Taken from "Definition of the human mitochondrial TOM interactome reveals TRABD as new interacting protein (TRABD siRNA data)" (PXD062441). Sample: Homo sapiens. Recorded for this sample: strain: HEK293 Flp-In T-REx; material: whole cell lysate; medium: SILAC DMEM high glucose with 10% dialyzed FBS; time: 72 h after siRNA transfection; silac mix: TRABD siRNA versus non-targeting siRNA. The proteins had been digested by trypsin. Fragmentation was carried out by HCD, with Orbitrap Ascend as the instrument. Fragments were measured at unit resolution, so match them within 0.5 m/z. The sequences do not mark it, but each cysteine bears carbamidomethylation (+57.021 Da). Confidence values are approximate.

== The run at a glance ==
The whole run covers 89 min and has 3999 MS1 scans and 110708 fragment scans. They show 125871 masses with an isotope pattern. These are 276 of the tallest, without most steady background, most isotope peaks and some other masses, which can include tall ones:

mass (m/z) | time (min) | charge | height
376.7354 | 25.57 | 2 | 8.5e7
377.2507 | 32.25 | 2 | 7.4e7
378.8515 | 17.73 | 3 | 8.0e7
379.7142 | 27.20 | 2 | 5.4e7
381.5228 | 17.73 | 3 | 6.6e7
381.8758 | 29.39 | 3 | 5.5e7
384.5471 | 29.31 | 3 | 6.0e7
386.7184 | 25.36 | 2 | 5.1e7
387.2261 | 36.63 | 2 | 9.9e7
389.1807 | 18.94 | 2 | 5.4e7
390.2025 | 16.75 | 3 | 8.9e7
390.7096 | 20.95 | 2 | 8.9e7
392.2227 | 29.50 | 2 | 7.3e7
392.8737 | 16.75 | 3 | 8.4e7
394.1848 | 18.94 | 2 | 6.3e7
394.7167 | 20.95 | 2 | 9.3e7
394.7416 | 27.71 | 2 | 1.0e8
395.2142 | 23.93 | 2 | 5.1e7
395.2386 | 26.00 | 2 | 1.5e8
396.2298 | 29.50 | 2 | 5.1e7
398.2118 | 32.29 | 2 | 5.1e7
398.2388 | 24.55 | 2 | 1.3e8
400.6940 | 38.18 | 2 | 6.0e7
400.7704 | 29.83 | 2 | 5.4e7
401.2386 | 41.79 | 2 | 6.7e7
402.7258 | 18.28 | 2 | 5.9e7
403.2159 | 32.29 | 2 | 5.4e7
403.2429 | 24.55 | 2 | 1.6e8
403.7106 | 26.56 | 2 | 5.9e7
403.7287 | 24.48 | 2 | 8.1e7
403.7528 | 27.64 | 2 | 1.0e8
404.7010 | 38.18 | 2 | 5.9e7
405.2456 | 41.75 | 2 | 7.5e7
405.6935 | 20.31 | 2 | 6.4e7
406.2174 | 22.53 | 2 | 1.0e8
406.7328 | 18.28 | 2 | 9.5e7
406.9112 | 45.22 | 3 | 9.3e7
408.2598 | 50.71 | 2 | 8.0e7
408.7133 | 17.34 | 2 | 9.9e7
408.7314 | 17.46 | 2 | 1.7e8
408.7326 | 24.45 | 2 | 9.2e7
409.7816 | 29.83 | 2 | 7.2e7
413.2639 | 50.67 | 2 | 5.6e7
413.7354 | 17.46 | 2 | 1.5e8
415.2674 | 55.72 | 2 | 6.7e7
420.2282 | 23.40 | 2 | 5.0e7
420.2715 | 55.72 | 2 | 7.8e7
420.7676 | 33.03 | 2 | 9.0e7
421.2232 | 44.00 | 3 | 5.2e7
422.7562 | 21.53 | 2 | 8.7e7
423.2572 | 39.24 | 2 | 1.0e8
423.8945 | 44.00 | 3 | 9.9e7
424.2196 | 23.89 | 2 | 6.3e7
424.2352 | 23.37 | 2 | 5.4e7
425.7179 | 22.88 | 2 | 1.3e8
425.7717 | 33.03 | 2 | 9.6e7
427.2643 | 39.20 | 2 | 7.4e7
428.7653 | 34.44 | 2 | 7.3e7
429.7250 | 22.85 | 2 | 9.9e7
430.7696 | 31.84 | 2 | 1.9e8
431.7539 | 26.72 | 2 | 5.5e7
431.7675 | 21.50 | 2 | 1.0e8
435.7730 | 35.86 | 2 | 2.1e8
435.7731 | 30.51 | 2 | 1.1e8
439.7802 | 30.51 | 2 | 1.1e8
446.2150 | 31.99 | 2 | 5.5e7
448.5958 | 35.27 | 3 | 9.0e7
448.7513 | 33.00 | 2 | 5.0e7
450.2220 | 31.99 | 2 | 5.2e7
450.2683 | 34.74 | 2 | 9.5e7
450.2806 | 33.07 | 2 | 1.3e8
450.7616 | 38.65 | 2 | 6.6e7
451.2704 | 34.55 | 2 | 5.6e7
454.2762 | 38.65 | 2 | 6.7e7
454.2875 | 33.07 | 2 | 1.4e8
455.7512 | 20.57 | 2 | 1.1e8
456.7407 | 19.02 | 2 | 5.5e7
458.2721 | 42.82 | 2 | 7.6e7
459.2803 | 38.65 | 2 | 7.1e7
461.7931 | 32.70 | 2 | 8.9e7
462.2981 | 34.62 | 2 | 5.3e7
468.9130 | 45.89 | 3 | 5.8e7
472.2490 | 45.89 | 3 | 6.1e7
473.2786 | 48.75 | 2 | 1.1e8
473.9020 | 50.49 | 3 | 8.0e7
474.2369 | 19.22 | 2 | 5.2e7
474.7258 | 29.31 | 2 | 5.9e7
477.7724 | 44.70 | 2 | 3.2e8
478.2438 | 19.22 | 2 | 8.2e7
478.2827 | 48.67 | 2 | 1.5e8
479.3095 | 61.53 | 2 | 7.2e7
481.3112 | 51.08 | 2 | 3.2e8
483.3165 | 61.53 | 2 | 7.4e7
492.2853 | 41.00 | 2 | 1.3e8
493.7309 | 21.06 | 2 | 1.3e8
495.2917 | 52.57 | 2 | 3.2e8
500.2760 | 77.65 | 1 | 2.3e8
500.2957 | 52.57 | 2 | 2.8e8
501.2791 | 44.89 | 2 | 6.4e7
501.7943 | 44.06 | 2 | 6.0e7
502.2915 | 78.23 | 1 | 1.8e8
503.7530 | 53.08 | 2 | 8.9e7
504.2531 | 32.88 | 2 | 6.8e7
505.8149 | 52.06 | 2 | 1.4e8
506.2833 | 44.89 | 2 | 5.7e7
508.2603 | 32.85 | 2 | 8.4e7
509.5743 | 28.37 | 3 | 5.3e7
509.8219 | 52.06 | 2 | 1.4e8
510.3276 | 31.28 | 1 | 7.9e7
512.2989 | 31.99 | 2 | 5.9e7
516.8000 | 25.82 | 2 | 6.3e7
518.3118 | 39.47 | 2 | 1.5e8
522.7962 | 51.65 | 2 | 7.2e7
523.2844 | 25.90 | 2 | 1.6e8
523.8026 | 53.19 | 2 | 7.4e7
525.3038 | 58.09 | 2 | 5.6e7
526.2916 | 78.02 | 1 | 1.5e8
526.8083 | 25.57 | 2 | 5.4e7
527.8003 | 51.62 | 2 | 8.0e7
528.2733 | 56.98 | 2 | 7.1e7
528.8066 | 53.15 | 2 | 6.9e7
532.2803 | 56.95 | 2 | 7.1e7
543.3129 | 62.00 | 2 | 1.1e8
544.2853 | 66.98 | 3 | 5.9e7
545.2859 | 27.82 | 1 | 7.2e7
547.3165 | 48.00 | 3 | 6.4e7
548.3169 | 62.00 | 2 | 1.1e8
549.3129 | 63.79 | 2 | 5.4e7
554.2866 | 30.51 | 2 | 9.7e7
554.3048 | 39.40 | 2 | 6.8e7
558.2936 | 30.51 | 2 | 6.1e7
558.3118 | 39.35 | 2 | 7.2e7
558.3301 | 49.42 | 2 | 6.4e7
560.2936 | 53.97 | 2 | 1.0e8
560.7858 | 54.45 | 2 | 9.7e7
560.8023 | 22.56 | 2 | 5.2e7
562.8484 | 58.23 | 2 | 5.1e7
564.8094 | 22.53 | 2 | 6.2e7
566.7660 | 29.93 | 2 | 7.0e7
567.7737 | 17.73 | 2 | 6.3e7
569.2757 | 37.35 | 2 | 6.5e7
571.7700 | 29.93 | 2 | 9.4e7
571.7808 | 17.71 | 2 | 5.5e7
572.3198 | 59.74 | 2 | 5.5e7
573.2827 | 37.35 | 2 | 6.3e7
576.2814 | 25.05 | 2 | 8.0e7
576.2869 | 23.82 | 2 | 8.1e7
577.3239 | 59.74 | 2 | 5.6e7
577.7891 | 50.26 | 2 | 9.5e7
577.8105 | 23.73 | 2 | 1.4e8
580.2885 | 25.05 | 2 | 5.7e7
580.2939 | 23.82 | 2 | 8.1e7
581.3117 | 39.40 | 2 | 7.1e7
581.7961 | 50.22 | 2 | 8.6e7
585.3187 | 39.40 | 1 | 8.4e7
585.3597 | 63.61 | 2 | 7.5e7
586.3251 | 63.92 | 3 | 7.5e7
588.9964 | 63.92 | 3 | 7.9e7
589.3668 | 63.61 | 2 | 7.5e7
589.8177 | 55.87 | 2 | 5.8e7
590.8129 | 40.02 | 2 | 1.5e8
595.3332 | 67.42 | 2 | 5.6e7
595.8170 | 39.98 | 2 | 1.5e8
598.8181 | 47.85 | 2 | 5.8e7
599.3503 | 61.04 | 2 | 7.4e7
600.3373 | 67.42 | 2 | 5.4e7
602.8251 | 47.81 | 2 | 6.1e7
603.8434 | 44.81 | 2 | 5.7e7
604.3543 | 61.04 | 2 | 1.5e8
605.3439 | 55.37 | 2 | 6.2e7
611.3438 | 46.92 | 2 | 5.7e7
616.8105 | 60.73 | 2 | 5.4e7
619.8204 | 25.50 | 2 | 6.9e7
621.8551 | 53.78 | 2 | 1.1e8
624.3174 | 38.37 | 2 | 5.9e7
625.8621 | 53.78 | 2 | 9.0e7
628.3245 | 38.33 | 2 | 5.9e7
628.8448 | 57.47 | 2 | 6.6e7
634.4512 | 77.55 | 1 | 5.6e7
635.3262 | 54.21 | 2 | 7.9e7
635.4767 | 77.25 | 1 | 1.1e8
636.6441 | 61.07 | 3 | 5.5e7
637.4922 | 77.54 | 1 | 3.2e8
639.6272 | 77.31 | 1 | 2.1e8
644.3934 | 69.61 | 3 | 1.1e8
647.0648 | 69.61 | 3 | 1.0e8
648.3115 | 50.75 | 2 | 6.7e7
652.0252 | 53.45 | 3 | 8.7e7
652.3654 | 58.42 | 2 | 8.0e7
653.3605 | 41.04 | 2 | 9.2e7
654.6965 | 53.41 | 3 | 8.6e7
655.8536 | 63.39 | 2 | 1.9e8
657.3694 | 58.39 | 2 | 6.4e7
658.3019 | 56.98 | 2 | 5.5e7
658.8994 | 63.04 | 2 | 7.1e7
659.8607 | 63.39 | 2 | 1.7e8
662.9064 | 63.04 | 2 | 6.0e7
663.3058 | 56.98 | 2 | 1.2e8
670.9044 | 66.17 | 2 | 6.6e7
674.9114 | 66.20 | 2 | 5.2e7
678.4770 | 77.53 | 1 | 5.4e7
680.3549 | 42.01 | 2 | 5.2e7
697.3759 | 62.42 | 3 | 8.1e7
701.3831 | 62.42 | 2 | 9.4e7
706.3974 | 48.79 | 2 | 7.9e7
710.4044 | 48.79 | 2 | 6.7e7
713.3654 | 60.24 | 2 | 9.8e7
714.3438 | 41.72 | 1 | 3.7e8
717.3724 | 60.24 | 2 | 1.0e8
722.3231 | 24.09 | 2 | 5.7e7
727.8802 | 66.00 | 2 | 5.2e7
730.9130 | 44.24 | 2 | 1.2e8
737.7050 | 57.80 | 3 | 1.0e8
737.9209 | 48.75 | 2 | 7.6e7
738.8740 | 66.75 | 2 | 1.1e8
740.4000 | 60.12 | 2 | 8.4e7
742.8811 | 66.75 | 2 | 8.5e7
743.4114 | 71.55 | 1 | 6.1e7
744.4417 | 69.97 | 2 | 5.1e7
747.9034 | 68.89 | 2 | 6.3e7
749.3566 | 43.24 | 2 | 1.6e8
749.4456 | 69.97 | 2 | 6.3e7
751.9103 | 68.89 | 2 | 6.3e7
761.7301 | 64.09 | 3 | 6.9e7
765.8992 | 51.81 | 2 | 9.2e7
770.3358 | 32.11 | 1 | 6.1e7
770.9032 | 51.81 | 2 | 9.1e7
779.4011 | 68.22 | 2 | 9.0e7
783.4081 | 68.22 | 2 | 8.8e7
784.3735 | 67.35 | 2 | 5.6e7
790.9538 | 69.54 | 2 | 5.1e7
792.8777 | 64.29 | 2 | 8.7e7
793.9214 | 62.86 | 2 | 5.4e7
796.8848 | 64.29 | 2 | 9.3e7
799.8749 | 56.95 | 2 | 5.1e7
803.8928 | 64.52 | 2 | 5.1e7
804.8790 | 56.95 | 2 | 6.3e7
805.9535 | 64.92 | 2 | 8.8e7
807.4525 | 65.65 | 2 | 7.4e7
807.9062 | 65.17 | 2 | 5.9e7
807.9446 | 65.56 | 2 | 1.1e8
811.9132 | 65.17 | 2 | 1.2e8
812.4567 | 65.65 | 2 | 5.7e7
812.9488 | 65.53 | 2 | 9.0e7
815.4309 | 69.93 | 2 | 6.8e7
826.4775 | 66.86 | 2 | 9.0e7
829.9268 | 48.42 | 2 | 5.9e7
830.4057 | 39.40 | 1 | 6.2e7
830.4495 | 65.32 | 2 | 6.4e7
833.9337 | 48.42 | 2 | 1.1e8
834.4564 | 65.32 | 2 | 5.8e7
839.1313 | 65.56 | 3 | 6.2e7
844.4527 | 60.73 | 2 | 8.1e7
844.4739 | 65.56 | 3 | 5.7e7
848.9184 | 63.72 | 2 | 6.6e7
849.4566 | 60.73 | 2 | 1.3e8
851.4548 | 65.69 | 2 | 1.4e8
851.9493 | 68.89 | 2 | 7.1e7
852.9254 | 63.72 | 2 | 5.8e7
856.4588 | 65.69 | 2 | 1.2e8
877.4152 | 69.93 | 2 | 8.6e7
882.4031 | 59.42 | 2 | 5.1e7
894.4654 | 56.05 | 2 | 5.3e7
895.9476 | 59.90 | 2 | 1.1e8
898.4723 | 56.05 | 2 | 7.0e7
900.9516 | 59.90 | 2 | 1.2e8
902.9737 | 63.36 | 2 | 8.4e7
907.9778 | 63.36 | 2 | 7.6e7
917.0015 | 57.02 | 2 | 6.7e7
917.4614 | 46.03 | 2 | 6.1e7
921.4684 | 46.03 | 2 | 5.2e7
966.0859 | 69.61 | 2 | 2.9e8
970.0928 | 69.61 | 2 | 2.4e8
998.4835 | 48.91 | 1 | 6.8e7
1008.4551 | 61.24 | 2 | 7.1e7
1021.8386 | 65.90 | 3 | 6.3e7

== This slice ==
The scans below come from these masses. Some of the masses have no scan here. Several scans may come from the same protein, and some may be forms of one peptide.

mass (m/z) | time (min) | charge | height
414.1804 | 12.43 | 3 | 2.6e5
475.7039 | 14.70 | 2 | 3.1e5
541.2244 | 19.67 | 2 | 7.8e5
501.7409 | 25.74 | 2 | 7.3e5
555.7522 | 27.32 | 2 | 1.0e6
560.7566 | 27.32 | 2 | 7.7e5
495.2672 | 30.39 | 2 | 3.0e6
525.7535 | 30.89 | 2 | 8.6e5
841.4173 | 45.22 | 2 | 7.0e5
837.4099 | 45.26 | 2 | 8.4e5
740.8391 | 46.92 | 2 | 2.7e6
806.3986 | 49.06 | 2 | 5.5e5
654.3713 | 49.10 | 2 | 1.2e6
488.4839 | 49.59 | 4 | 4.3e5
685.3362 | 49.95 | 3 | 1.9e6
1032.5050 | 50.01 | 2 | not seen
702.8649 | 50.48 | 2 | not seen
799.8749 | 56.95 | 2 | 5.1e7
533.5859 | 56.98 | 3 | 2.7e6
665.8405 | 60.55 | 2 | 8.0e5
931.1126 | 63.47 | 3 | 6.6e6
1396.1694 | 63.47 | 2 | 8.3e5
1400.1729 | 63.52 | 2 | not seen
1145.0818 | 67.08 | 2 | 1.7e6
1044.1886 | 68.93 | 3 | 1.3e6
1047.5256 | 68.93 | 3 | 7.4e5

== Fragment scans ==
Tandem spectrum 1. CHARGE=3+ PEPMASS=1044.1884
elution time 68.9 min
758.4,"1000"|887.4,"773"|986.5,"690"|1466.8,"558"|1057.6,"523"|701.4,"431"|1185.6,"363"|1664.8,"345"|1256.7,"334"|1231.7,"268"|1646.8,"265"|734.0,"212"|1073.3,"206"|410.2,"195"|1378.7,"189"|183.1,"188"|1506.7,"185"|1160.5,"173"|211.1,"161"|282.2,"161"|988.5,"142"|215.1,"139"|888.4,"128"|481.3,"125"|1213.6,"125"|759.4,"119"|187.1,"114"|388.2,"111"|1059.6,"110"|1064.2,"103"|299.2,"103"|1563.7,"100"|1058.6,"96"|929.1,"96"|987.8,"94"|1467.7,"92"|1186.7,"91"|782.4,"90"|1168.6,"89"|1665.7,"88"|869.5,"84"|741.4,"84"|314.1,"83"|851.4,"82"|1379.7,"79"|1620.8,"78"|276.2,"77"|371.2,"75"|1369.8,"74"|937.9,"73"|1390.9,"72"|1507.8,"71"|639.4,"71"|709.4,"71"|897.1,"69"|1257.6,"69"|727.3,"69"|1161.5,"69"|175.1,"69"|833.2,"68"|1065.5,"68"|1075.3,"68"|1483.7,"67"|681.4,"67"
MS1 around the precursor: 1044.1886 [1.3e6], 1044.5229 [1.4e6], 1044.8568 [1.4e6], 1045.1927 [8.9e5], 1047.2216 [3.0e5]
Annotation:
- 175.1: y1
- 187.1: a2
- 215.1: b2
- 314.1: b3
- 371.2: y3-NH3
- 388.2: y3
- 701.4: y6
- 734.0: y14++
- 741.4: y7-NH3
- 758.4: y7
- 759.4: y7 iso1
- 782.4: b14++
- 833.2: b15++
- 851.4: b7
- 869.5: y8-H2O
- 887.4: y8
- 888.4: y8 iso1
- 929.1: b17-H2O++
- 937.9: b17++
- 986.5: y9
- 988.5: b8
- 1057.6: y10
- 1058.6: y10 iso1
- 1059.6: b9
- 1064.2: b20-H2O++
- 1073.3: b20++
- 1160.5: b10
- 1161.5: b10 iso1
- 1168.6: y11-NH3
- 1185.6: y11
- 1186.7: y11 iso1
- 1213.6: b11-H2O
- 1231.7: b11
- 1256.7: y12
- 1257.6: y12 iso1
- 1369.8: y13
- 1378.7: b12
- 1379.7: b12 iso1
- 1466.8: y14
- 1467.7: y14 iso1
- 1506.7: b13
- 1507.8: b13 iso1
- 1563.7: b14
- 1646.8: b15-H2O
- 1664.8: b15
- 1665.7: b15 iso1
ID: DVVFNYLHATAFQGTPLAQAVEGPSENVR, probability 0.99

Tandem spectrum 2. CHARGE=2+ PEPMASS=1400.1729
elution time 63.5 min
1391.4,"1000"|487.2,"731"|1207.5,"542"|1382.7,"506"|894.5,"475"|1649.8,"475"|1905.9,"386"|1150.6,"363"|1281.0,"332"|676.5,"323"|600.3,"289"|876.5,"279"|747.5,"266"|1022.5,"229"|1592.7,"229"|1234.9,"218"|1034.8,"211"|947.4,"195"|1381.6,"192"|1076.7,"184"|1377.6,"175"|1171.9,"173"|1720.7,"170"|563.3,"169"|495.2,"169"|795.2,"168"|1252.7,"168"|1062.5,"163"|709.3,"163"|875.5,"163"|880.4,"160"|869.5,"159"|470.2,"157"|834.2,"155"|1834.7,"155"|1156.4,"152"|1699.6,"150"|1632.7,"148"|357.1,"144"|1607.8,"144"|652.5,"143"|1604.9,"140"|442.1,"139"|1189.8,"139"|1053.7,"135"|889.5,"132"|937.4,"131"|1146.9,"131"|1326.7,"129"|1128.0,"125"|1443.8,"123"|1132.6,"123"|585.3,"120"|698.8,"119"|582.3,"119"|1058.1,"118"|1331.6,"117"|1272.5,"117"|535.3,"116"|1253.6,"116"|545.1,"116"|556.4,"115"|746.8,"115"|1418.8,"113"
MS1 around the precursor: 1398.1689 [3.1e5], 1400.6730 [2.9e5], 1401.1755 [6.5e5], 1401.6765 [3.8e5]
Annotation:
- 470.2: y4-NH3
- 487.2: y4
- 535.3: a6
- 563.3: b6
- 582.3: y5-H2O
- 600.3: y5
- 676.5: b7
- 747.5: y6
- 876.5: b9-H2O or y7-H2O
- 889.5: b19++
- 894.5: y7 or b9
- 937.4: a10
- 947.4: b10-H2O
- 1022.5: y8
- 1062.5: b11-NH3
- 1132.6: b12-H2O
- 1150.6: b12
- 1207.5: b13
- 1252.7: y24++
- 1281.0: y25++
- 1331.6: y26++
- 1381.6: y12
- 1391.4: prec-H2O++
- 1592.7: y14
- 1649.8: y15
- 1720.7: y16
- 1834.7: y17
- 1905.9: y18
ID: HTGPGILSMANAGPNTNGSQFFICTAK(+8), probability 0.99

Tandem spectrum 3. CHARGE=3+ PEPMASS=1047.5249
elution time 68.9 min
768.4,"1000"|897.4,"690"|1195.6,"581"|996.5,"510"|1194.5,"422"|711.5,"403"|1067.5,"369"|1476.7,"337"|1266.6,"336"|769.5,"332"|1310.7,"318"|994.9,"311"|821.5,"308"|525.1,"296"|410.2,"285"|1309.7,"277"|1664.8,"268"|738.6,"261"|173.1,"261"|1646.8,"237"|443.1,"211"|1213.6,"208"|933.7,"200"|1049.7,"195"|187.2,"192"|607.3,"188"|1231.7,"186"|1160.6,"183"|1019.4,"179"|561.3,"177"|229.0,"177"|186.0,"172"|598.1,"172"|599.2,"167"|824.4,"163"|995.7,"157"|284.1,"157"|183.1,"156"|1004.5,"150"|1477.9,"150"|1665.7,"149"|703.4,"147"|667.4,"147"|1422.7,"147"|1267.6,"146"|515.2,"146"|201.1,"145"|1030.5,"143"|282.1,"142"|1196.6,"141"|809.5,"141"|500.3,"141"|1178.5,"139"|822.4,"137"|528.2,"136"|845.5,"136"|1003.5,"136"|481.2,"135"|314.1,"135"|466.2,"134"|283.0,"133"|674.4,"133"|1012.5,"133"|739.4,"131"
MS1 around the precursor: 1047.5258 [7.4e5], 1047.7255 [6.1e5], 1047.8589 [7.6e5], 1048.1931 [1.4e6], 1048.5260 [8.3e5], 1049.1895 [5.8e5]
Against scan 1, this peptide measures about 10.01 Da heavier. Recurring here: scan 1's b3, b10, b11 and b15. Moved by the same mass: scan 1's y6 to 711.5, y7 to 768.4, y8 to 897.4, y9 to 996.5, y10 to 1067.5.
Annotation:
- 187.2: a2
- 314.1: b3
- 711.5: y6
- 768.4: y7
- 769.5: y7 iso1
- 897.4: y8
- 996.5: y9
- 1067.5: y10
- 1160.6: b10
- 1195.6: y11
- 1196.6: y11 iso1
- 1213.6: b11-H2O
- 1231.7: b11
- 1266.6: y12
- 1267.6: y12 iso1
- 1476.7: y14
- 1477.9: y14 iso1
- 1646.8: b15-H2O
- 1664.8: b15
- 1665.7: b15 iso1
ID: DVVFNYLHATAFQGTPLAQAVEGPSENVR(+10), probability 0.90

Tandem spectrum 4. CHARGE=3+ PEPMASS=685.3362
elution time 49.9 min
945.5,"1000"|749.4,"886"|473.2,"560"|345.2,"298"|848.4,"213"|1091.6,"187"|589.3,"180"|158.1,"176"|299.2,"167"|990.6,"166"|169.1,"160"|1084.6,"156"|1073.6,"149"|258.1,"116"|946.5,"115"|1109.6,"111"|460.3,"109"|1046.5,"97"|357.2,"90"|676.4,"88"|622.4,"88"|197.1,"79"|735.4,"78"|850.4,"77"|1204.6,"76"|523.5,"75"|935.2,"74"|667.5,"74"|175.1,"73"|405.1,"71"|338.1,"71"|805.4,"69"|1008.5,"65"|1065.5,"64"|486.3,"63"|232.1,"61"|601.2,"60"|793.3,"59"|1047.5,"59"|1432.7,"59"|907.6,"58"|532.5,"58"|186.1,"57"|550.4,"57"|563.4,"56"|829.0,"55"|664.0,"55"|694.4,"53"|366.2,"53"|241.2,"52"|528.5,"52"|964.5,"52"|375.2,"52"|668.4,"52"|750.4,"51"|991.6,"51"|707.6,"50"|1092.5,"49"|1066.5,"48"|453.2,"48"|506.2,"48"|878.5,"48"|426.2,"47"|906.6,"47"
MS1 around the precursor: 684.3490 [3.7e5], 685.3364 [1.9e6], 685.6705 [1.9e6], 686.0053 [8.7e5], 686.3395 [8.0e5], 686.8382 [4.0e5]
Annotation:
- 158.1: a2 or y1-NH3
- 169.1: b2-NH3
- 175.1: y1
- 186.1: b2
- 232.1: y2
- 299.2: b3
- 345.2: y3
- 375.2: y6++
- 460.3: y4
- 473.2: y8++
- 589.3: y5
- 622.4: b6
- 735.4: b7
- 749.4: y6
- 750.4: y6 iso1
- 829.0: y15++
- 848.4: y7
- 850.4: b8
- 878.5: y16++
- 907.6: b9
- 935.2: y17++
- 945.5: y8
- 946.5: y8 iso1
- 990.6: b10-H2O
- 991.6: b10-H2O iso1
- 1008.5: b10
- 1046.5: y9
- 1047.5: y9 iso1
- 1091.6: b11-H2O
- 1109.6: b11
- 1204.6: y11
- 1432.7: y13
ID: NALVSHLDGTTPVCEDIGR, probability 0.99

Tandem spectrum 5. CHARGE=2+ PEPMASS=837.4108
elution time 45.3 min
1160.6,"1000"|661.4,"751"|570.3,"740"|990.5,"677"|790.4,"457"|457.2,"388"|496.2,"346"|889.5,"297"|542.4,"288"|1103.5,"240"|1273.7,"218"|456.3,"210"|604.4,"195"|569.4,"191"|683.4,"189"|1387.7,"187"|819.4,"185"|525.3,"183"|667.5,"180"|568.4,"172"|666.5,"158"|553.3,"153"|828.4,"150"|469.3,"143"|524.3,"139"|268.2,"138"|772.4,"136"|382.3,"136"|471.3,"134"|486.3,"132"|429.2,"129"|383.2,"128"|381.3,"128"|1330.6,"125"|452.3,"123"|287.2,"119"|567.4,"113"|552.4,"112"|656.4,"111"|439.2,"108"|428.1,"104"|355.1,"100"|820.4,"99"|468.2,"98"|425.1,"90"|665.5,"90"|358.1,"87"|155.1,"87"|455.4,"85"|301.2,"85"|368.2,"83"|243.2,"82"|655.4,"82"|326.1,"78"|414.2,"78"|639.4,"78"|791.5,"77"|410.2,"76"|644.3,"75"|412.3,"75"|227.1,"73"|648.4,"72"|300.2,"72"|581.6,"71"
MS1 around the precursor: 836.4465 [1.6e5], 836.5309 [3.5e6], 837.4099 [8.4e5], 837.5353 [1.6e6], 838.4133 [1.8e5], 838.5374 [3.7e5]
Annotation:
- 287.2: b4
- 326.1: b5-H2O
- 486.3: a7
- 496.2: b7-H2O or y9++
- 552.4: y10++
- 553.3: b8-H2O
- 604.4: y5
- 644.3: y6-NH3
- 656.4: a9
- 661.4: y6
- 772.4: y7-H2O
- 790.4: y7
- 791.5: y7 iso1
- 828.4: prec-H2O++
- 889.5: y8
- 990.5: y9
- 1103.5: y10
- 1160.6: y11
- 1273.7: y12
- 1330.6: y13
- 1387.7: y14
ID: GAGTGGLGLTVEGPCEAK, probability 0.99

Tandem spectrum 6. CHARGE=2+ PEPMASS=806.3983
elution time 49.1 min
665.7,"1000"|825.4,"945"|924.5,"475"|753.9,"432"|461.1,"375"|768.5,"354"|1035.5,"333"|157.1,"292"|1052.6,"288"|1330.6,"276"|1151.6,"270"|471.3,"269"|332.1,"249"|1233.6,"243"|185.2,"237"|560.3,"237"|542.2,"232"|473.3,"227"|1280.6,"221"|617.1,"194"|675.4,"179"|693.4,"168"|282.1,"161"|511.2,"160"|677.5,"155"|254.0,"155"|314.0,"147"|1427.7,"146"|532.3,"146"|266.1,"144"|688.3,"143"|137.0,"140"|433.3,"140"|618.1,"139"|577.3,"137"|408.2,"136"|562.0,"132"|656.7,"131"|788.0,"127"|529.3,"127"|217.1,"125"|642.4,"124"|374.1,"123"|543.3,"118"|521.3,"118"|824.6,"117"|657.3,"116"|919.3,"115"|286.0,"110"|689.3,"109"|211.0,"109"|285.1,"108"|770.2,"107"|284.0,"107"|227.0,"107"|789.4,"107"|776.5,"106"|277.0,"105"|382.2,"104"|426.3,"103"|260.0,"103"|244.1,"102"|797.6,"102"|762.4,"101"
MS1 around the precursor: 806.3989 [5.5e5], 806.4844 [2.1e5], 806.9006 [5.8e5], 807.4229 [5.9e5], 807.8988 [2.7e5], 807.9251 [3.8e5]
Annotation:
- 137.0: y1-H2O
- 157.1: a2
- 185.2: b2
- 314.0: b3-H2O
- 332.1: b3
- 433.3: a4
- 461.1: b4
- 471.3: y4
- 532.3: a5
- 542.2: y5 or b5-H2O
- 560.3: b5
- 688.3: b6
- 753.9: y14-H2O++
- 768.5: y7
- 797.6: prec-H2O++
- 825.4: y8
- 924.5: y9
- 1035.5: y10-NH3
- 1052.6: y10
- 1151.6: y11
- 1280.6: y12
- 1427.7: y13
ID: SPFEVQVGPEAGMQK(+8), probability 0.99

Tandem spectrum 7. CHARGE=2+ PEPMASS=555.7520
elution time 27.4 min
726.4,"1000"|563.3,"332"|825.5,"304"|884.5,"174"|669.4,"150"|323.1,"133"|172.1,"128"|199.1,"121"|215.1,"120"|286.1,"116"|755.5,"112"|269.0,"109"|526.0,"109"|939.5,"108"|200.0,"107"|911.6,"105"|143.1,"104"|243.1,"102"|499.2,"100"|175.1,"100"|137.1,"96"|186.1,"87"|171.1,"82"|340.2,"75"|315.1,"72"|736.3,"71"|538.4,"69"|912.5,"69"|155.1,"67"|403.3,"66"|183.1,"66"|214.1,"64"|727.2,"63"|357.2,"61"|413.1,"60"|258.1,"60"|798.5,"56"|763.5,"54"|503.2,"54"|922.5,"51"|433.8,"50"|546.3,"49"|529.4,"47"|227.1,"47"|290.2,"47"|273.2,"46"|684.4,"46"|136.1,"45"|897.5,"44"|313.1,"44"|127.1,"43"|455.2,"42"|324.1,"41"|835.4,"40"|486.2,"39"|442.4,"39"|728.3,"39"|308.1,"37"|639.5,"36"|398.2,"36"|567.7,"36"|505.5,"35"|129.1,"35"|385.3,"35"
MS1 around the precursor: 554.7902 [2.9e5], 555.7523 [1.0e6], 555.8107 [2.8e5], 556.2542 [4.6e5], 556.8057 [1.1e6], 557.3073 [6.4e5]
Annotation:
- 136.1: Imm-Y
- 155.1: b2-NH3
- 172.1: b2
- 175.1: y1
- 258.1: a3
- 269.0: b3-NH3
- 286.1: b3
- 290.2: y2
- 357.2: a4
- 403.3: y3
- 546.3: y4-NH3
- 563.3: y4
- 726.4: y5
- 727.2: y5 iso1
- 825.5: y6
- 922.5: y7-NH3
- 939.5: y7
ID: GNNVYCLDR, probability 0.99

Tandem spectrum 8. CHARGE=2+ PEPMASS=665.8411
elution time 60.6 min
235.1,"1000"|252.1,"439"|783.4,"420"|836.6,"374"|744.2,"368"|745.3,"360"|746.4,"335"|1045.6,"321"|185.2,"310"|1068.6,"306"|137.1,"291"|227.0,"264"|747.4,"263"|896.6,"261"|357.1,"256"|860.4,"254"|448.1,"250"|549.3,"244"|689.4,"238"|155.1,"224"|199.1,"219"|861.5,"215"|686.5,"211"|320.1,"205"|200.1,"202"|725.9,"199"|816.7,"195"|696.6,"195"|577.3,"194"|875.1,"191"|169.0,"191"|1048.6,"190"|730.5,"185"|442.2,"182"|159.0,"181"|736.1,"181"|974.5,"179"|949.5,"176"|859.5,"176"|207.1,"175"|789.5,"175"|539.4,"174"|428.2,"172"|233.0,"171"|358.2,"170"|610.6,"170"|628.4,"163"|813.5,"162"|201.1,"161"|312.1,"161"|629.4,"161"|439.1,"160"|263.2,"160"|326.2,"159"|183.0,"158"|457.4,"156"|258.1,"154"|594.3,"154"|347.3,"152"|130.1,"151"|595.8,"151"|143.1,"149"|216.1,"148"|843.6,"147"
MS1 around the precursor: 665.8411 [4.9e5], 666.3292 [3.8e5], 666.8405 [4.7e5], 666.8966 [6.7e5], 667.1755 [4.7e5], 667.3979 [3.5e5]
Annotation:
- 137.1: y1-H2O
- 155.1: y1
- 235.1: a2
- 252.1: y2
- 263.2: b2
- 320.1: b3
- 549.3: y5
- 783.4: y7
- 896.6: y8
- 1068.6: y10
ID: DFGDLSFTPVPK(+8), probability 0.99

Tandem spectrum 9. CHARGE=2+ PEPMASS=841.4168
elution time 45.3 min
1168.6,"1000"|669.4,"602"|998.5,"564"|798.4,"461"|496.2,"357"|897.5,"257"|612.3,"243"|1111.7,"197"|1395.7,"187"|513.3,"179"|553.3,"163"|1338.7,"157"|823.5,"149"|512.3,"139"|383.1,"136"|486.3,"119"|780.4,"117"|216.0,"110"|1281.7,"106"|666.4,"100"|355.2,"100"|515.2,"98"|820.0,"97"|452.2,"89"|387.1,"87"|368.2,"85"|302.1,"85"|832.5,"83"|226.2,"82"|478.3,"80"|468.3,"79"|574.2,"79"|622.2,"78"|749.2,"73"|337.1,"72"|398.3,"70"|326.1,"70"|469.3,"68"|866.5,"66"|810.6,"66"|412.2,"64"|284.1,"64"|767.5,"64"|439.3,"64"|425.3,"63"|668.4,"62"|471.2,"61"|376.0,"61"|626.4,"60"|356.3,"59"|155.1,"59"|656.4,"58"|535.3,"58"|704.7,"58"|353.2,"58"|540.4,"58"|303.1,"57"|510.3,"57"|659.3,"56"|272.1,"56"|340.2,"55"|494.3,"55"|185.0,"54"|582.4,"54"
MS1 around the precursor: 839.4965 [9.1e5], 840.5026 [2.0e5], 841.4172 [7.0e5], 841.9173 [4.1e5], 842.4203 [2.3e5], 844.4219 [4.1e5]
Compared with scan 5, the neutral mass is about 8.01 Da heavier. Moved by the same mass: scan 5's y5 to 612.3, y6 to 669.4, y7 to 798.4, y8 to 897.5, y9 to 998.5.
Annotation:
- 155.1: y1
- 226.2: y2
- 326.1: b5-H2O
- 355.2: y3
- 383.1: b6-H2O
- 486.3: a7
- 496.2: b7-H2O
- 515.2: y4
- 553.3: b8-H2O
- 612.3: y5
- 656.4: a9
- 666.4: b9-H2O
- 669.4: y6
- 767.5: b10-H2O
- 780.4: y7-H2O
- 798.4: y7
- 832.5: prec-H2O++
- 866.5: b11-H2O
- 897.5: y8
- 998.5: y9
- 1111.7: y10
- 1168.6: y11
- 1281.7: y12
- 1338.7: y13
- 1395.7: y14
ID: GAGTGGLGLTVEGPCEAK(+8), probability 0.99

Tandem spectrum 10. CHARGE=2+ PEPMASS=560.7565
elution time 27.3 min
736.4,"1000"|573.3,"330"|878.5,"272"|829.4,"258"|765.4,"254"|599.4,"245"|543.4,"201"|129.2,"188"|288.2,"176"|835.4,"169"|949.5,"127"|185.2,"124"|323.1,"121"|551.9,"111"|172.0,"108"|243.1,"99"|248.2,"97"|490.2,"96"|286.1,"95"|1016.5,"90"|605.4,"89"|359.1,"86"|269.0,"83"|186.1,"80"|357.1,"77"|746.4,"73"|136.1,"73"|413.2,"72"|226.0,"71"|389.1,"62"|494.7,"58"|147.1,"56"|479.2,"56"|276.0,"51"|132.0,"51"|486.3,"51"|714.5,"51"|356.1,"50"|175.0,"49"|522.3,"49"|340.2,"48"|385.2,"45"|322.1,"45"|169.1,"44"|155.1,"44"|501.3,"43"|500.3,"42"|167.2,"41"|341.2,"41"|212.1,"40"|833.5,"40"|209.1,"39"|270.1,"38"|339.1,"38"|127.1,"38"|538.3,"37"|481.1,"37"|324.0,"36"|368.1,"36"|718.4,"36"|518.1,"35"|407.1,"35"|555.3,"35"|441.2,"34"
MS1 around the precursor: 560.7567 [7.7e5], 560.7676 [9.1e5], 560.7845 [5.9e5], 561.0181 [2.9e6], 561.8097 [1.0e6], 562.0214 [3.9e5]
Compared with scan 7, the neutral mass is about 10.01 Da heavier. Shared peaks include that scan's b2 and b3. Shifted by that mass: scan 7's y1 to 185.2, y3 to 413.2, y4 to 573.3, y5 to 736.4, y6 to 835.4.
Annotation:
- 136.1: Imm-Y
- 155.1: b2-NH3
- 167.2: y1-H2O
- 172.0: b2
- 185.2: y1
- 269.0: b3-NH3
- 286.1: b3
- 385.2: b4
- 413.2: y3
- 551.9: prec-H2O++
- 555.3: y4-H2O
- 573.3: y4
- 718.4: y5-H2O
- 736.4: y5
- 835.4: y6
- 949.5: y7
ID: GNNVYCLDR(+10), probability 0.99

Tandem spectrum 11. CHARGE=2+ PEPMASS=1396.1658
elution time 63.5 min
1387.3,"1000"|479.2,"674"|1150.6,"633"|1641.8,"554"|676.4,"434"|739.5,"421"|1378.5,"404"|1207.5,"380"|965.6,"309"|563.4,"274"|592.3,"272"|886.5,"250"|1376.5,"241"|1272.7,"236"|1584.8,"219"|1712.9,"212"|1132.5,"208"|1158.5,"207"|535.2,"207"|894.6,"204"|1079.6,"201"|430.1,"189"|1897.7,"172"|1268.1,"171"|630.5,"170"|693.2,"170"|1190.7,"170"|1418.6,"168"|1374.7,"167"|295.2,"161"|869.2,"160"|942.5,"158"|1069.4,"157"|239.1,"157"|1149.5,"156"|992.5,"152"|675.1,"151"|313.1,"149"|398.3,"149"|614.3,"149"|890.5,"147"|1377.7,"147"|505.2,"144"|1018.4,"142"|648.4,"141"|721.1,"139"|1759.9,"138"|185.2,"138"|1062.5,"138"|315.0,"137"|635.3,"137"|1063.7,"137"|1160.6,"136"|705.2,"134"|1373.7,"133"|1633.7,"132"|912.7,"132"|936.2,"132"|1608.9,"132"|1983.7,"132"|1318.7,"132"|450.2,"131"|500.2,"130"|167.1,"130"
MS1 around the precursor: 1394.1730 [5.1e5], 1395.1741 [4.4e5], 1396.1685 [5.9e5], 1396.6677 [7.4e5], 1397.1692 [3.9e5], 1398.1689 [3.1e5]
Relative to scan 2, this peptide measures about 8.01 Da lighter. Shared peaks include scan 2's b6, b7, b12 and b13. Shifted by that mass: scan 2's y4 to 479.2, y5 to 592.3, y6 to 739.5, y12 to 1373.7, y14 to 1584.8.
Annotation:
- 239.1: b2
- 450.2: b5
- 479.2: y4
- 563.4: b6
- 592.3: y5
- 648.4: a7
- 676.4: b7
- 739.5: y6
- 886.5: y7
- 894.6: b9
- 965.6: b10
- 1062.5: b11-NH3
- 1079.6: b11
- 1132.5: b12-H2O
- 1150.6: b12
- 1158.5: y10
- 1207.5: b13
- 1268.1: y25-H2O++
- 1272.7: y11
- 1318.7: y26-H2O++
- 1373.7: y12
- 1387.3: prec-H2O++
- 1418.6: b15
- 1584.8: y14
- 1633.7: b17
- 1641.8: y15
- 1712.9: y16
- 1759.9: b19-H2O
ID: HTGPGILSMANAGPNTNGSQFFICTAK, probability 0.99

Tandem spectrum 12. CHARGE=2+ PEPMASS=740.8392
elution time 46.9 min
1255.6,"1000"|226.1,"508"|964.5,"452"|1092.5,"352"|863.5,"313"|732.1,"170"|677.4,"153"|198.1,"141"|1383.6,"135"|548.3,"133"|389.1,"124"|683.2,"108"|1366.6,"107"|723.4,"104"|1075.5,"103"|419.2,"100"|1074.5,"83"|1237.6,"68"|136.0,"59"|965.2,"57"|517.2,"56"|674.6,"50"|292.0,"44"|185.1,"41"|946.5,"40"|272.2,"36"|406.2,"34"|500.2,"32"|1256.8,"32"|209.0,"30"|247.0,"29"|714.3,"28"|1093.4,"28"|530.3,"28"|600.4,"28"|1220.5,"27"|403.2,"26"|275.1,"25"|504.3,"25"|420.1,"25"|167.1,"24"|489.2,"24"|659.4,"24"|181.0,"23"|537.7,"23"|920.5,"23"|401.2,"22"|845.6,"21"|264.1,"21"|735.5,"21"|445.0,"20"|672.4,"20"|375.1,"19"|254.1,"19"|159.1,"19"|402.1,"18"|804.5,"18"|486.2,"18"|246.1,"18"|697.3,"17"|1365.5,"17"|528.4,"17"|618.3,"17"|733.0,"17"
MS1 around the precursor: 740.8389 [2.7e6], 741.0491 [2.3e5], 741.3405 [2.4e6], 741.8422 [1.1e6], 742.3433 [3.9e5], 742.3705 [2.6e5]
Annotation:
- 136.0: Imm-Y
- 159.1: Imm-W
- 167.1: y1-H2O
- 185.1: y1
- 198.1: a2
- 209.0: b2-NH3
- 226.1: b2
- 254.1: y2-H2O
- 272.2: y2
- 389.1: b3
- 401.2: y3-H2O
- 419.2: y3
- 420.1: y3 iso1
- 489.2: a4
- 500.2: b4-NH3
- 517.2: b4
- 530.3: y4-H2O
- 537.7: y8-H2O++
- 548.3: y4
- 600.4: b5-H2O
- 618.3: b5
- 659.4: y5-H2O
- 677.4: y5
- 683.2: y10-H2O++
- 732.1: prec-H2O++
- 804.5: b6
- 863.5: y6
- 946.5: y7-H2O
- 964.5: y7
- 1074.5: y8-H2O
- 1075.5: y8-NH3
- 1092.5: y8
- 1093.4: y8 iso1
- 1237.6: y9-H2O
- 1255.6: y9
- 1256.8: y9 iso1
- 1366.6: y10-NH3
- 1383.6: y10
ID: PQYQTWEEFSR(+10), probability 0.99

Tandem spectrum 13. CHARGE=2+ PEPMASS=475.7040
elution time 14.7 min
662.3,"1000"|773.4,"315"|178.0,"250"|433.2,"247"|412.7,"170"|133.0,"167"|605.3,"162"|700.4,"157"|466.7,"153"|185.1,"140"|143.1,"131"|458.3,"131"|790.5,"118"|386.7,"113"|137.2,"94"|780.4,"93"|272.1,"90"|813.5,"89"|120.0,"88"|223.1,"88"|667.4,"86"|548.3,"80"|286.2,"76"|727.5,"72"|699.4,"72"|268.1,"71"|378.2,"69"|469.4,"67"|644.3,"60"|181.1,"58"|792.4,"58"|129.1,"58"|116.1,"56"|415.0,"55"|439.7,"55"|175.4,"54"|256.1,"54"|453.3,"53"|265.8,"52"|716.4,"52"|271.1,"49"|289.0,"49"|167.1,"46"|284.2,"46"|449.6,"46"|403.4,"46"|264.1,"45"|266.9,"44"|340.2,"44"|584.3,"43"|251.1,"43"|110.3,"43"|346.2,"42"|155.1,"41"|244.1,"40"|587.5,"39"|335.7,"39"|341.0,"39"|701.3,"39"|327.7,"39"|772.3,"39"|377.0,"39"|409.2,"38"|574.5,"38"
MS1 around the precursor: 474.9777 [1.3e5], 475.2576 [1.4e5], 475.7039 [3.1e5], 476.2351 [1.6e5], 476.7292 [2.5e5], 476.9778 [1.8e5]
Annotation:
- 120.0: Imm-F
- 133.0: a1
- 185.1: y1
- 271.1: b2-H2O
- 272.1: b2-NH3
- 286.2: y2
- 289.0: b2
- 346.2: b3
- 386.7: y7-H2O++
- 433.2: y3
- 466.7: prec-H2O++
- 548.3: y4
- 605.3: y5
- 644.3: y6-H2O
- 662.3: y6
- 772.3: y7-H2O
- 773.4: y7-NH3
- 790.5: y7
ID: CQGGDFTR(+10), probability 0.99

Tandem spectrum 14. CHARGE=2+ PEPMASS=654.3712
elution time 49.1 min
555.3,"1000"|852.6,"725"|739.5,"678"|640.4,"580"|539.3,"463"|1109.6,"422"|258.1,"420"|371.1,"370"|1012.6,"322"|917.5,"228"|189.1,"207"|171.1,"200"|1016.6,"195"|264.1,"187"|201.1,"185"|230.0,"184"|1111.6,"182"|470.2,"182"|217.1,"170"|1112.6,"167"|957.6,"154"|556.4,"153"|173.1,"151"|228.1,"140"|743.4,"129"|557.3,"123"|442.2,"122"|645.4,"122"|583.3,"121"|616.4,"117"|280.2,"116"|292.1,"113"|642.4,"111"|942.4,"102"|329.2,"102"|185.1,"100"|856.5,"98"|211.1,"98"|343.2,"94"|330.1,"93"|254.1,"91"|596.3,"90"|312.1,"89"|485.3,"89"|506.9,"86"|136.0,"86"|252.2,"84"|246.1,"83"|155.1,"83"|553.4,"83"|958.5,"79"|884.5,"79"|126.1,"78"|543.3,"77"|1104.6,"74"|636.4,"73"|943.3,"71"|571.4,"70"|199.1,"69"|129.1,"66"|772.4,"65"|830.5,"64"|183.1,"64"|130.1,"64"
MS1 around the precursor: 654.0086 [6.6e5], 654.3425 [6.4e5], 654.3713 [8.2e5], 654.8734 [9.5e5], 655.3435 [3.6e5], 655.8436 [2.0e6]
Annotation:
- 171.1: a2
- 185.1: y1
- 199.1: b2
- 343.2: y3
- 442.2: y4
- 506.9: y9++
- 539.3: y5
- 555.3: y10++
- 640.4: y6
- 645.4: prec-H2O++
- 739.5: y7
- 852.6: y8
- 1012.6: y9
- 1109.6: y10
ID: VVPCLVTPVTGR(+10), probability 0.99

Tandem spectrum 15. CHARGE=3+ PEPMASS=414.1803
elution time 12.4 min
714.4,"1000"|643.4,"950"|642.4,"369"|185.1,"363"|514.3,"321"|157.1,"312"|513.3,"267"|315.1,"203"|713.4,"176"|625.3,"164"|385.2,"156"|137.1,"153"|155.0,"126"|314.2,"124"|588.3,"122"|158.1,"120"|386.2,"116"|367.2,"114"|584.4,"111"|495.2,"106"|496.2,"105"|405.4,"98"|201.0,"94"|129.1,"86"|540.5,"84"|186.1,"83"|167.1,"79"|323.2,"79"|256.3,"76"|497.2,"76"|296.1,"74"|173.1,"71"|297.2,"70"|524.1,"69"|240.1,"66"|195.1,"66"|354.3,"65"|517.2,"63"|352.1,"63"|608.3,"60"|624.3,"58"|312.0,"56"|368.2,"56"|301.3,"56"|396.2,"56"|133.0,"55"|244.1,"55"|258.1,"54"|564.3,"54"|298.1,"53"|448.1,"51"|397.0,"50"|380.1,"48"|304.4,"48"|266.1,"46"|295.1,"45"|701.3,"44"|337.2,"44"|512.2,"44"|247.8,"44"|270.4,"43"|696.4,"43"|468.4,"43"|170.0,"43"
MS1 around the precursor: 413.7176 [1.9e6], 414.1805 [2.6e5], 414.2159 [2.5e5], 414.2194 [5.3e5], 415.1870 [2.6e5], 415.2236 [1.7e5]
Annotation:
- 137.1: y1-H2O
- 155.0: y1
- 315.1: y2
- 385.2: b5-H2O
- 517.2: y4
- 588.3: y5
- 701.3: y6
ID: CGGAGHIASDCK(+8), probability 0.90

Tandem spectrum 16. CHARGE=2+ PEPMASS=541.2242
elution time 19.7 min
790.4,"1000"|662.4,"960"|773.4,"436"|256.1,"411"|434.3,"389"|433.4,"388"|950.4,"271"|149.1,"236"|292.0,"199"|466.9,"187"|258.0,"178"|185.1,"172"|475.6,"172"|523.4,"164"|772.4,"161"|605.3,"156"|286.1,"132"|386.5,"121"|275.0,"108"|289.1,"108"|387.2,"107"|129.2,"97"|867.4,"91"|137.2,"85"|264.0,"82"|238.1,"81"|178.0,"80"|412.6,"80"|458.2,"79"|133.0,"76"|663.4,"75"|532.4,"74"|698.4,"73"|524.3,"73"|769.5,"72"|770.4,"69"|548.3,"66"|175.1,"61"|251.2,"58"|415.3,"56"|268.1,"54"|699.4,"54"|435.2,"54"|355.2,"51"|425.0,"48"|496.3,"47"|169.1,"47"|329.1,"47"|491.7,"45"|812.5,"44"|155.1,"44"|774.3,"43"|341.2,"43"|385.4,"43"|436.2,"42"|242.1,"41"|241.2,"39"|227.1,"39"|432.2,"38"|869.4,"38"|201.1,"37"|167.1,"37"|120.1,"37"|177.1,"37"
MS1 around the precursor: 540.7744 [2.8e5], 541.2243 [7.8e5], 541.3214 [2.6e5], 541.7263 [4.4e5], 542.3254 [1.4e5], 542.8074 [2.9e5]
Compared with scan 13, this peptide measures about 131.04 Da heavier. Shared peaks include scan 13's y1, y2, y3, y4, y5, y6 and y7.
Annotation:
- 120.1: Imm-F
- 167.1: y1-H2O
- 185.1: y1
- 264.0: a2
- 268.1: y2-H2O
- 286.1: y2
- 292.0: b2
- 415.3: y3-H2O
- 433.4: y3
- 466.9: y8-H2O++
- 475.6: y8++
- 532.4: prec-H2O++
- 548.3: y4
- 605.3: y5
- 662.4: y6
- 663.4: y6 iso1
- 772.4: y7-H2O
- 773.4: y7-NH3
- 774.3: y7-NH3 iso1
- 790.4: y7
- 950.4: y8
ID: MCQGGDFTR(+10), probability 0.99

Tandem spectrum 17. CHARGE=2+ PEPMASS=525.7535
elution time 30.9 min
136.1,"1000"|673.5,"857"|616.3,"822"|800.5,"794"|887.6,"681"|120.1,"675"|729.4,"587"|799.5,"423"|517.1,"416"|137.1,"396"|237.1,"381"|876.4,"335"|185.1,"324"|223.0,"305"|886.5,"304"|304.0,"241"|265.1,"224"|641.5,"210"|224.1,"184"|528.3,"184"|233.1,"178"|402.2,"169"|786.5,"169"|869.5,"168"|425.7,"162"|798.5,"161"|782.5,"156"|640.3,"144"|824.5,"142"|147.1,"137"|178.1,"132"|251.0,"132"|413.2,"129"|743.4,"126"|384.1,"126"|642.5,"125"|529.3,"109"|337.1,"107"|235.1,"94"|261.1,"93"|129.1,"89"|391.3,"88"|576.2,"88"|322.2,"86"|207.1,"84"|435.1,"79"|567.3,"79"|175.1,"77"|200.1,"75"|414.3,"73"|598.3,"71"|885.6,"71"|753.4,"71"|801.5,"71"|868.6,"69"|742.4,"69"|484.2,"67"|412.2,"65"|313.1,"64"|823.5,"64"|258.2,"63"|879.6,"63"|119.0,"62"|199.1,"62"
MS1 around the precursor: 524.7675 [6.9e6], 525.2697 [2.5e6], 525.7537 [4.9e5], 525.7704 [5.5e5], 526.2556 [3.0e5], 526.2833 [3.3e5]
Annotation:
- 120.1: Imm-F
- 147.1: a2
- 175.1: b2
- 322.2: b3
- 384.1: y3-H2O
- 402.2: y3
- 598.3: y5-H2O
- 616.3: y5
- 729.4: y6
- 876.4: y7
ID: SSFLVDCSK(+8), probability 0.99

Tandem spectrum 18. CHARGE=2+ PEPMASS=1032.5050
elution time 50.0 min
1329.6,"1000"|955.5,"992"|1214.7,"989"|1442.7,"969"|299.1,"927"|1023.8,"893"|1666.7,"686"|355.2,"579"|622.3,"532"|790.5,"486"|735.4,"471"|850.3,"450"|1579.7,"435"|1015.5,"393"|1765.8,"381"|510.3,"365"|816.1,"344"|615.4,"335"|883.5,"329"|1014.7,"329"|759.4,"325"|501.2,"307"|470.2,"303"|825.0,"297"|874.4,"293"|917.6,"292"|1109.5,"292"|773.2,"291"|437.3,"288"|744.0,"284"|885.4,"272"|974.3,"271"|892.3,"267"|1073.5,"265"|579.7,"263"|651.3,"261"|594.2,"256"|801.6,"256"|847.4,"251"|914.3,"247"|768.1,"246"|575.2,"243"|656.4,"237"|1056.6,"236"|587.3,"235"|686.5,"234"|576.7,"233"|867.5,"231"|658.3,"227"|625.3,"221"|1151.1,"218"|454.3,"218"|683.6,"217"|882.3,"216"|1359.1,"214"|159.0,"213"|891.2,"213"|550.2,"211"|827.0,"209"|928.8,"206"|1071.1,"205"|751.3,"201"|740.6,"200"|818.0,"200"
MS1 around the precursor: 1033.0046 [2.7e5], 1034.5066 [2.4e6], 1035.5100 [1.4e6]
Compared with scan 4, the neutral mass is about 10.01 Da heavier. Recurring here: that scan's b3, b6, b7, b8 and b11. Moved by the same mass: that scan's y3 to 355.2, y4 to 470.2, y6 to 759.4, y8 to 955.5, y9 to 1056.6.
Annotation:
- 299.1: b3
- 355.2: y3
- 454.3: b9++
- 470.2: y4
- 579.7: y10++
- 622.3: b6
- 656.4: y12-H2O++
- 735.4: b7
- 759.4: y6
- 790.5: y14++
- 825.0: y15-H2O++
- 850.3: b8
- 874.4: y16-H2O++
- 883.5: y16++
- 955.5: y8
- 1023.8: prec-H2O++
- 1056.6: y9
- 1109.5: b11
- 1214.7: y11
- 1329.6: y12
- 1442.7: y13
- 1579.7: y14
- 1666.7: y15
- 1765.8: y16
ID: NALVSHLDGTTPVCEDIGR(+10), probability 0.99

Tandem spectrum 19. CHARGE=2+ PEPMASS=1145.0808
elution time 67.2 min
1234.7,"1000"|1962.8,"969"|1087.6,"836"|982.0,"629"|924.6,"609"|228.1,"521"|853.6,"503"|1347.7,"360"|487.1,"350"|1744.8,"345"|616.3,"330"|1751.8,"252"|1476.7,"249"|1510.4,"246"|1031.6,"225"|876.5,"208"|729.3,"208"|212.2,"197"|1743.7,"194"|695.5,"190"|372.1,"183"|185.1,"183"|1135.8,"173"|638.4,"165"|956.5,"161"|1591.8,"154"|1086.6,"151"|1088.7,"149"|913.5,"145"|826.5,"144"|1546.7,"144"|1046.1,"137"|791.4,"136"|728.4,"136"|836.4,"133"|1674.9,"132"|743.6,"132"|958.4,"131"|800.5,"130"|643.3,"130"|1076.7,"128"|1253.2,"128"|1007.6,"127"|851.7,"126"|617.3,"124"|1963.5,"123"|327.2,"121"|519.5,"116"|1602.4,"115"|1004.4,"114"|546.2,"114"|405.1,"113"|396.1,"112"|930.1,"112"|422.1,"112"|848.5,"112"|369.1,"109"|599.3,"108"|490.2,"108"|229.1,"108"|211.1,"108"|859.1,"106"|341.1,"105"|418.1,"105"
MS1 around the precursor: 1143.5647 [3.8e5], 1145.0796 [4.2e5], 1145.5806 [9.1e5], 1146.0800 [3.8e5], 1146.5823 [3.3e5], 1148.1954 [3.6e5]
Annotation:
- 185.1: y1
- 211.1: b2-NH3
- 228.1: b2
- 327.2: b3
- 396.1: a4
- 638.4: y5
- 695.5: y6
- 836.4: y8-NH3
- 853.6: y8
- 876.5: y15++
- 924.6: y9
- 982.0: y17++
- 1031.6: y18++
- 1086.6: y19-H2O++
- 1087.6: y10
- 1088.7: y10 iso1
- 1234.7: y11
- 1347.7: y12
- 1476.7: y13
- 1591.8: y14
- 1751.8: y15
- 1962.8: y17
ID: VQVPNCDEIFYAGTGNLLLR(+10), probability 0.99

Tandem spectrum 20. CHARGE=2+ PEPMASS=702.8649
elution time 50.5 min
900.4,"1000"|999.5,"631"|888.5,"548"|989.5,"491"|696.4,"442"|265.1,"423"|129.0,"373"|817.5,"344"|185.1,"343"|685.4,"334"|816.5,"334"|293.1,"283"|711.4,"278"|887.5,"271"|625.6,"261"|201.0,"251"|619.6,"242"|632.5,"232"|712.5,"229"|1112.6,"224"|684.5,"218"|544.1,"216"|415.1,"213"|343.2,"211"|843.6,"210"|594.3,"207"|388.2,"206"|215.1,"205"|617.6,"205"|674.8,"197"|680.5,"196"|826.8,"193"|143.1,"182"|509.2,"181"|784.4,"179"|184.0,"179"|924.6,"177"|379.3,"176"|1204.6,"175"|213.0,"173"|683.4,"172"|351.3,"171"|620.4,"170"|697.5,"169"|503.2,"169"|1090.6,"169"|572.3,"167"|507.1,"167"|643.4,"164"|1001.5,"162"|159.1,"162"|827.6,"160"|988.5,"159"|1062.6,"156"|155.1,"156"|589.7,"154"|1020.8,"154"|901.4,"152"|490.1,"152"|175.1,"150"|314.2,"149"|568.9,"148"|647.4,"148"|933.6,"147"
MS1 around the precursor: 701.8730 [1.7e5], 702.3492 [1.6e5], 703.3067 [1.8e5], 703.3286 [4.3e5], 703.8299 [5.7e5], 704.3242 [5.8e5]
Annotation:
- 185.1: y1
- 265.1: a2
- 293.1: b2
- 314.2: y2
- 388.2: b3-H2O
- 415.1: y3
- 544.1: y4
- 643.4: y5
- 843.6: y7 or b8-H2O
- 900.4: y8
- 901.4: y8 iso1
- 999.5: y9
- 1112.6: y10
ID: EYIVGLSVETER(+10), probability 0.99

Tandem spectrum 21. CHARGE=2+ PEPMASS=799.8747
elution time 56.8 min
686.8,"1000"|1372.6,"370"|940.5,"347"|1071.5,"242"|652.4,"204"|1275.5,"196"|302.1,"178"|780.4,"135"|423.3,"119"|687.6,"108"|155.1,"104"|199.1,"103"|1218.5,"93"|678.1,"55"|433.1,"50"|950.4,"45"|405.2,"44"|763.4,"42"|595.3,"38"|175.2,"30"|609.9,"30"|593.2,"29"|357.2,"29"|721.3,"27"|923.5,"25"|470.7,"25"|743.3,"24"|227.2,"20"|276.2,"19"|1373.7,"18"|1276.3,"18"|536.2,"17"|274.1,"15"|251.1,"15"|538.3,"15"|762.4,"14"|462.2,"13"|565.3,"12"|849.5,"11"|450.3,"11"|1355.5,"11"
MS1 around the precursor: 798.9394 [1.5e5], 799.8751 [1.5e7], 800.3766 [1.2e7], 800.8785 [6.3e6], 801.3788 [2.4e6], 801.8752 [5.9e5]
Annotation:
- 175.2: y1
- 199.1: a2
- 227.2: b2
- 276.2: y2
- 405.2: y3-H2O
- 423.3: y3
- 470.7: y8++
- 538.3: y4
- 595.3: y5
- 609.9: y10++
- 652.4: y6
- 678.1: y12-H2O++
- 686.8: y12++
- 743.3: y13++
- 763.4: y7-NH3
- 780.4: y7
- 923.5: y8-NH3
- 940.5: y8
- 1071.5: y9
- 1218.5: y10
- 1275.5: y11
- 1355.5: y12-NH3
- 1372.6: y12
- 1373.7: y12 iso1
ID: IIPGFMCQGGDFTR, probability 0.99

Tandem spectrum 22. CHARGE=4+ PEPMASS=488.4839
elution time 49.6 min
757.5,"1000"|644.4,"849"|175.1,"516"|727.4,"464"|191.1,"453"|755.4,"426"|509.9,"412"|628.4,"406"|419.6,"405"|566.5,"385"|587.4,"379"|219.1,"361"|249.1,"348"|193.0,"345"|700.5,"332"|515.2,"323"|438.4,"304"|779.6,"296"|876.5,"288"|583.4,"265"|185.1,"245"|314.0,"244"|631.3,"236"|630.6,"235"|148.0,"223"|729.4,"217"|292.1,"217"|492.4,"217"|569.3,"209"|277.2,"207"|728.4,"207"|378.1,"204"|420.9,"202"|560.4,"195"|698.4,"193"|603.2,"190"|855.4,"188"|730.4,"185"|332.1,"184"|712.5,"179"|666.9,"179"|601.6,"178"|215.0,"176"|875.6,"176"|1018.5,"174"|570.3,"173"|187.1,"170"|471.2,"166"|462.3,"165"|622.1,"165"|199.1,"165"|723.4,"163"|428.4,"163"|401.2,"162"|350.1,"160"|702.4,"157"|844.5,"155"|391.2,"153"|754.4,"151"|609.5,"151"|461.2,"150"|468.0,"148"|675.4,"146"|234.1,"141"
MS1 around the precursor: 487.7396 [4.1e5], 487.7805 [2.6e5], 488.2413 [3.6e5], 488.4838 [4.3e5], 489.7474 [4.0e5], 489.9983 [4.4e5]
Annotation:
- 185.1: y1
- 191.1: y3++
- 277.2: y5++
- 292.1: b2
- 438.4: y4
- 468.0: y8++
- 609.5: y10++
- 631.3: b10++
- 666.9: y11++
- 723.4: y12++
- 757.5: b12++
ID: MCTLIDK(+8)FDEHDGPVR(+10), probability 0.99

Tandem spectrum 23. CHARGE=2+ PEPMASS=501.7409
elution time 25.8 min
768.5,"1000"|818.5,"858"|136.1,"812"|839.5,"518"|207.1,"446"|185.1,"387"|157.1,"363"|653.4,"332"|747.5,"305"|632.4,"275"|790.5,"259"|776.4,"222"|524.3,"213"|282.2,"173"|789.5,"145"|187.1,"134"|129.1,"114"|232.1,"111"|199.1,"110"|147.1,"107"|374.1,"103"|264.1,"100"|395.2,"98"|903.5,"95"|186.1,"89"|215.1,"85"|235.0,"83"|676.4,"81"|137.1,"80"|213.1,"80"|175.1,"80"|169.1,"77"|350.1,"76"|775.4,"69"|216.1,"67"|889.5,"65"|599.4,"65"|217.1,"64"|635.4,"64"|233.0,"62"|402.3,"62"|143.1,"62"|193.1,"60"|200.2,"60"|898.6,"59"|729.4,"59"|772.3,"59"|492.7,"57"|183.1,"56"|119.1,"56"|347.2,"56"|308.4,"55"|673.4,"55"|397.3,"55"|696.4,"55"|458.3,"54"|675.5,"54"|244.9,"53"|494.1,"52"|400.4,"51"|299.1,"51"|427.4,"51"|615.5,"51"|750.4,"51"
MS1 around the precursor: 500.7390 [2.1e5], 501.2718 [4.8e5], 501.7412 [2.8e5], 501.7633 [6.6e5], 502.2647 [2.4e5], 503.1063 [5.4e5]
Annotation:
- 185.1: y1
- 207.1: a2
- 235.0: b2
- 264.1: y2-H2O
- 282.2: y2
- 350.1: b3
- 395.2: y3
- 524.3: y4
- 635.4: y5-H2O
- 653.4: y5
- 750.4: y6-H2O
- 768.5: y6
- 790.5: a7
- 818.5: b7
- 839.5: y7
ID: YADEEIPR(+10), probability 0.99

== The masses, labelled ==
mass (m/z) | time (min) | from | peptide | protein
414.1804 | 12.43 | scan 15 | CGGAGHIASDCK(+8) | SF1
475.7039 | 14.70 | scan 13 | CQGGDFTR(+10) | PPIA (or a close relative)
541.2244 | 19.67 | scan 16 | MCQGGDFTR(+10) | PPIA (or a close relative)
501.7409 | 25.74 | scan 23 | YADEEIPR(+10) | FLNB
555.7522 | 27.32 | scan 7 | GNNVYCLDR | COPA
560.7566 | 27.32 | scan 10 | GNNVYCLDR(+10) | COPA
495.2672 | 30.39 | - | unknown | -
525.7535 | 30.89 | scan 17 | SSFLVDCSK(+8) | FLNB
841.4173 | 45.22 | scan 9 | GAGTGGLGLTVEGPCEAK(+8) | FLNB (or a close relative)
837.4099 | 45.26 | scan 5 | GAGTGGLGLTVEGPCEAK | FLNB (or a close relative)
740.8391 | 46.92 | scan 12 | PQYQTWEEFSR(+10) | SRP9
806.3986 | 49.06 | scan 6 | SPFEVQVGPEAGMQK(+8) | FLNB
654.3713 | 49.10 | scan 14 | VVPCLVTPVTGR(+10) | FLNB
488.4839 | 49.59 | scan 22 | MCTLIDK(+8)FDEHDGPVR(+10) | COPA
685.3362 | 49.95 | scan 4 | NALVSHLDGTTPVCEDIGR | UQCRC1
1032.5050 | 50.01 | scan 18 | NALVSHLDGTTPVCEDIGR(+10) | UQCRC1
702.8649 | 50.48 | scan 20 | EYIVGLSVETER(+10) | COPA
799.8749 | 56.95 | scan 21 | IIPGFMCQGGDFTR | PPIA (or a close relative)
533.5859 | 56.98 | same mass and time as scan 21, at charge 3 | IIPGFMCQGGDFTR | PPIA (or a close relative)
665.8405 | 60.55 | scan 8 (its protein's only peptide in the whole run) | DFGDLSFTPVPK(+8) | ARG2 (rests on one peptide)
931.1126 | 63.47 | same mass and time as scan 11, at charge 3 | HTGPGILSMANAGPNTNGSQFFICTAK | PPIA
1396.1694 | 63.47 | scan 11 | HTGPGILSMANAGPNTNGSQFFICTAK | PPIA
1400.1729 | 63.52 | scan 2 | HTGPGILSMANAGPNTNGSQFFICTAK(+8) | PPIA
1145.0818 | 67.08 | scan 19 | VQVPNCDEIFYAGTGNLLLR(+10) | COPA
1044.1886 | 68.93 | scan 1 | DVVFNYLHATAFQGTPLAQAVEGPSENVR | UQCRC1
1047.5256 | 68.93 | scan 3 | DVVFNYLHATAFQGTPLAQAVEGPSENVR(+10) | UQCRC1

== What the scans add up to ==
- Scans 1, 3, 4 and 18: 2 peptides of Cytochrome b-c1 complex subunit 1, mitochondrial (UQCRC1, P31930). These scans cover residues 181-209 and 397-415 of its 480 residues.
- Scans 2, 11, 13, 16 and 21: 4 peptides of Peptidyl-prolyl cis-trans isomerase A (PPIA, P62937). These scans cover residues 56-69 and 92-118 of its 165 residues. 3 of the peptides could also come from a close relative.
- Scans 5, 6, 9, 14, 17 and 23: 5 peptides of Filamin-B (FLNB, O75369). These scans cover residues 537-551, 988-999, 1067-1084, 1497-1504 and 2531-2539 of its 2602 residues. 1 of the peptides could also come from a close relative.
- Scans 7, 10, 19, 20 and 22: 4 peptides of Coatomer subunit alpha (COPA, P53621). These scans cover residues 40-55, 448-467, 575-583 and 1059-1070 of its 1224 residues.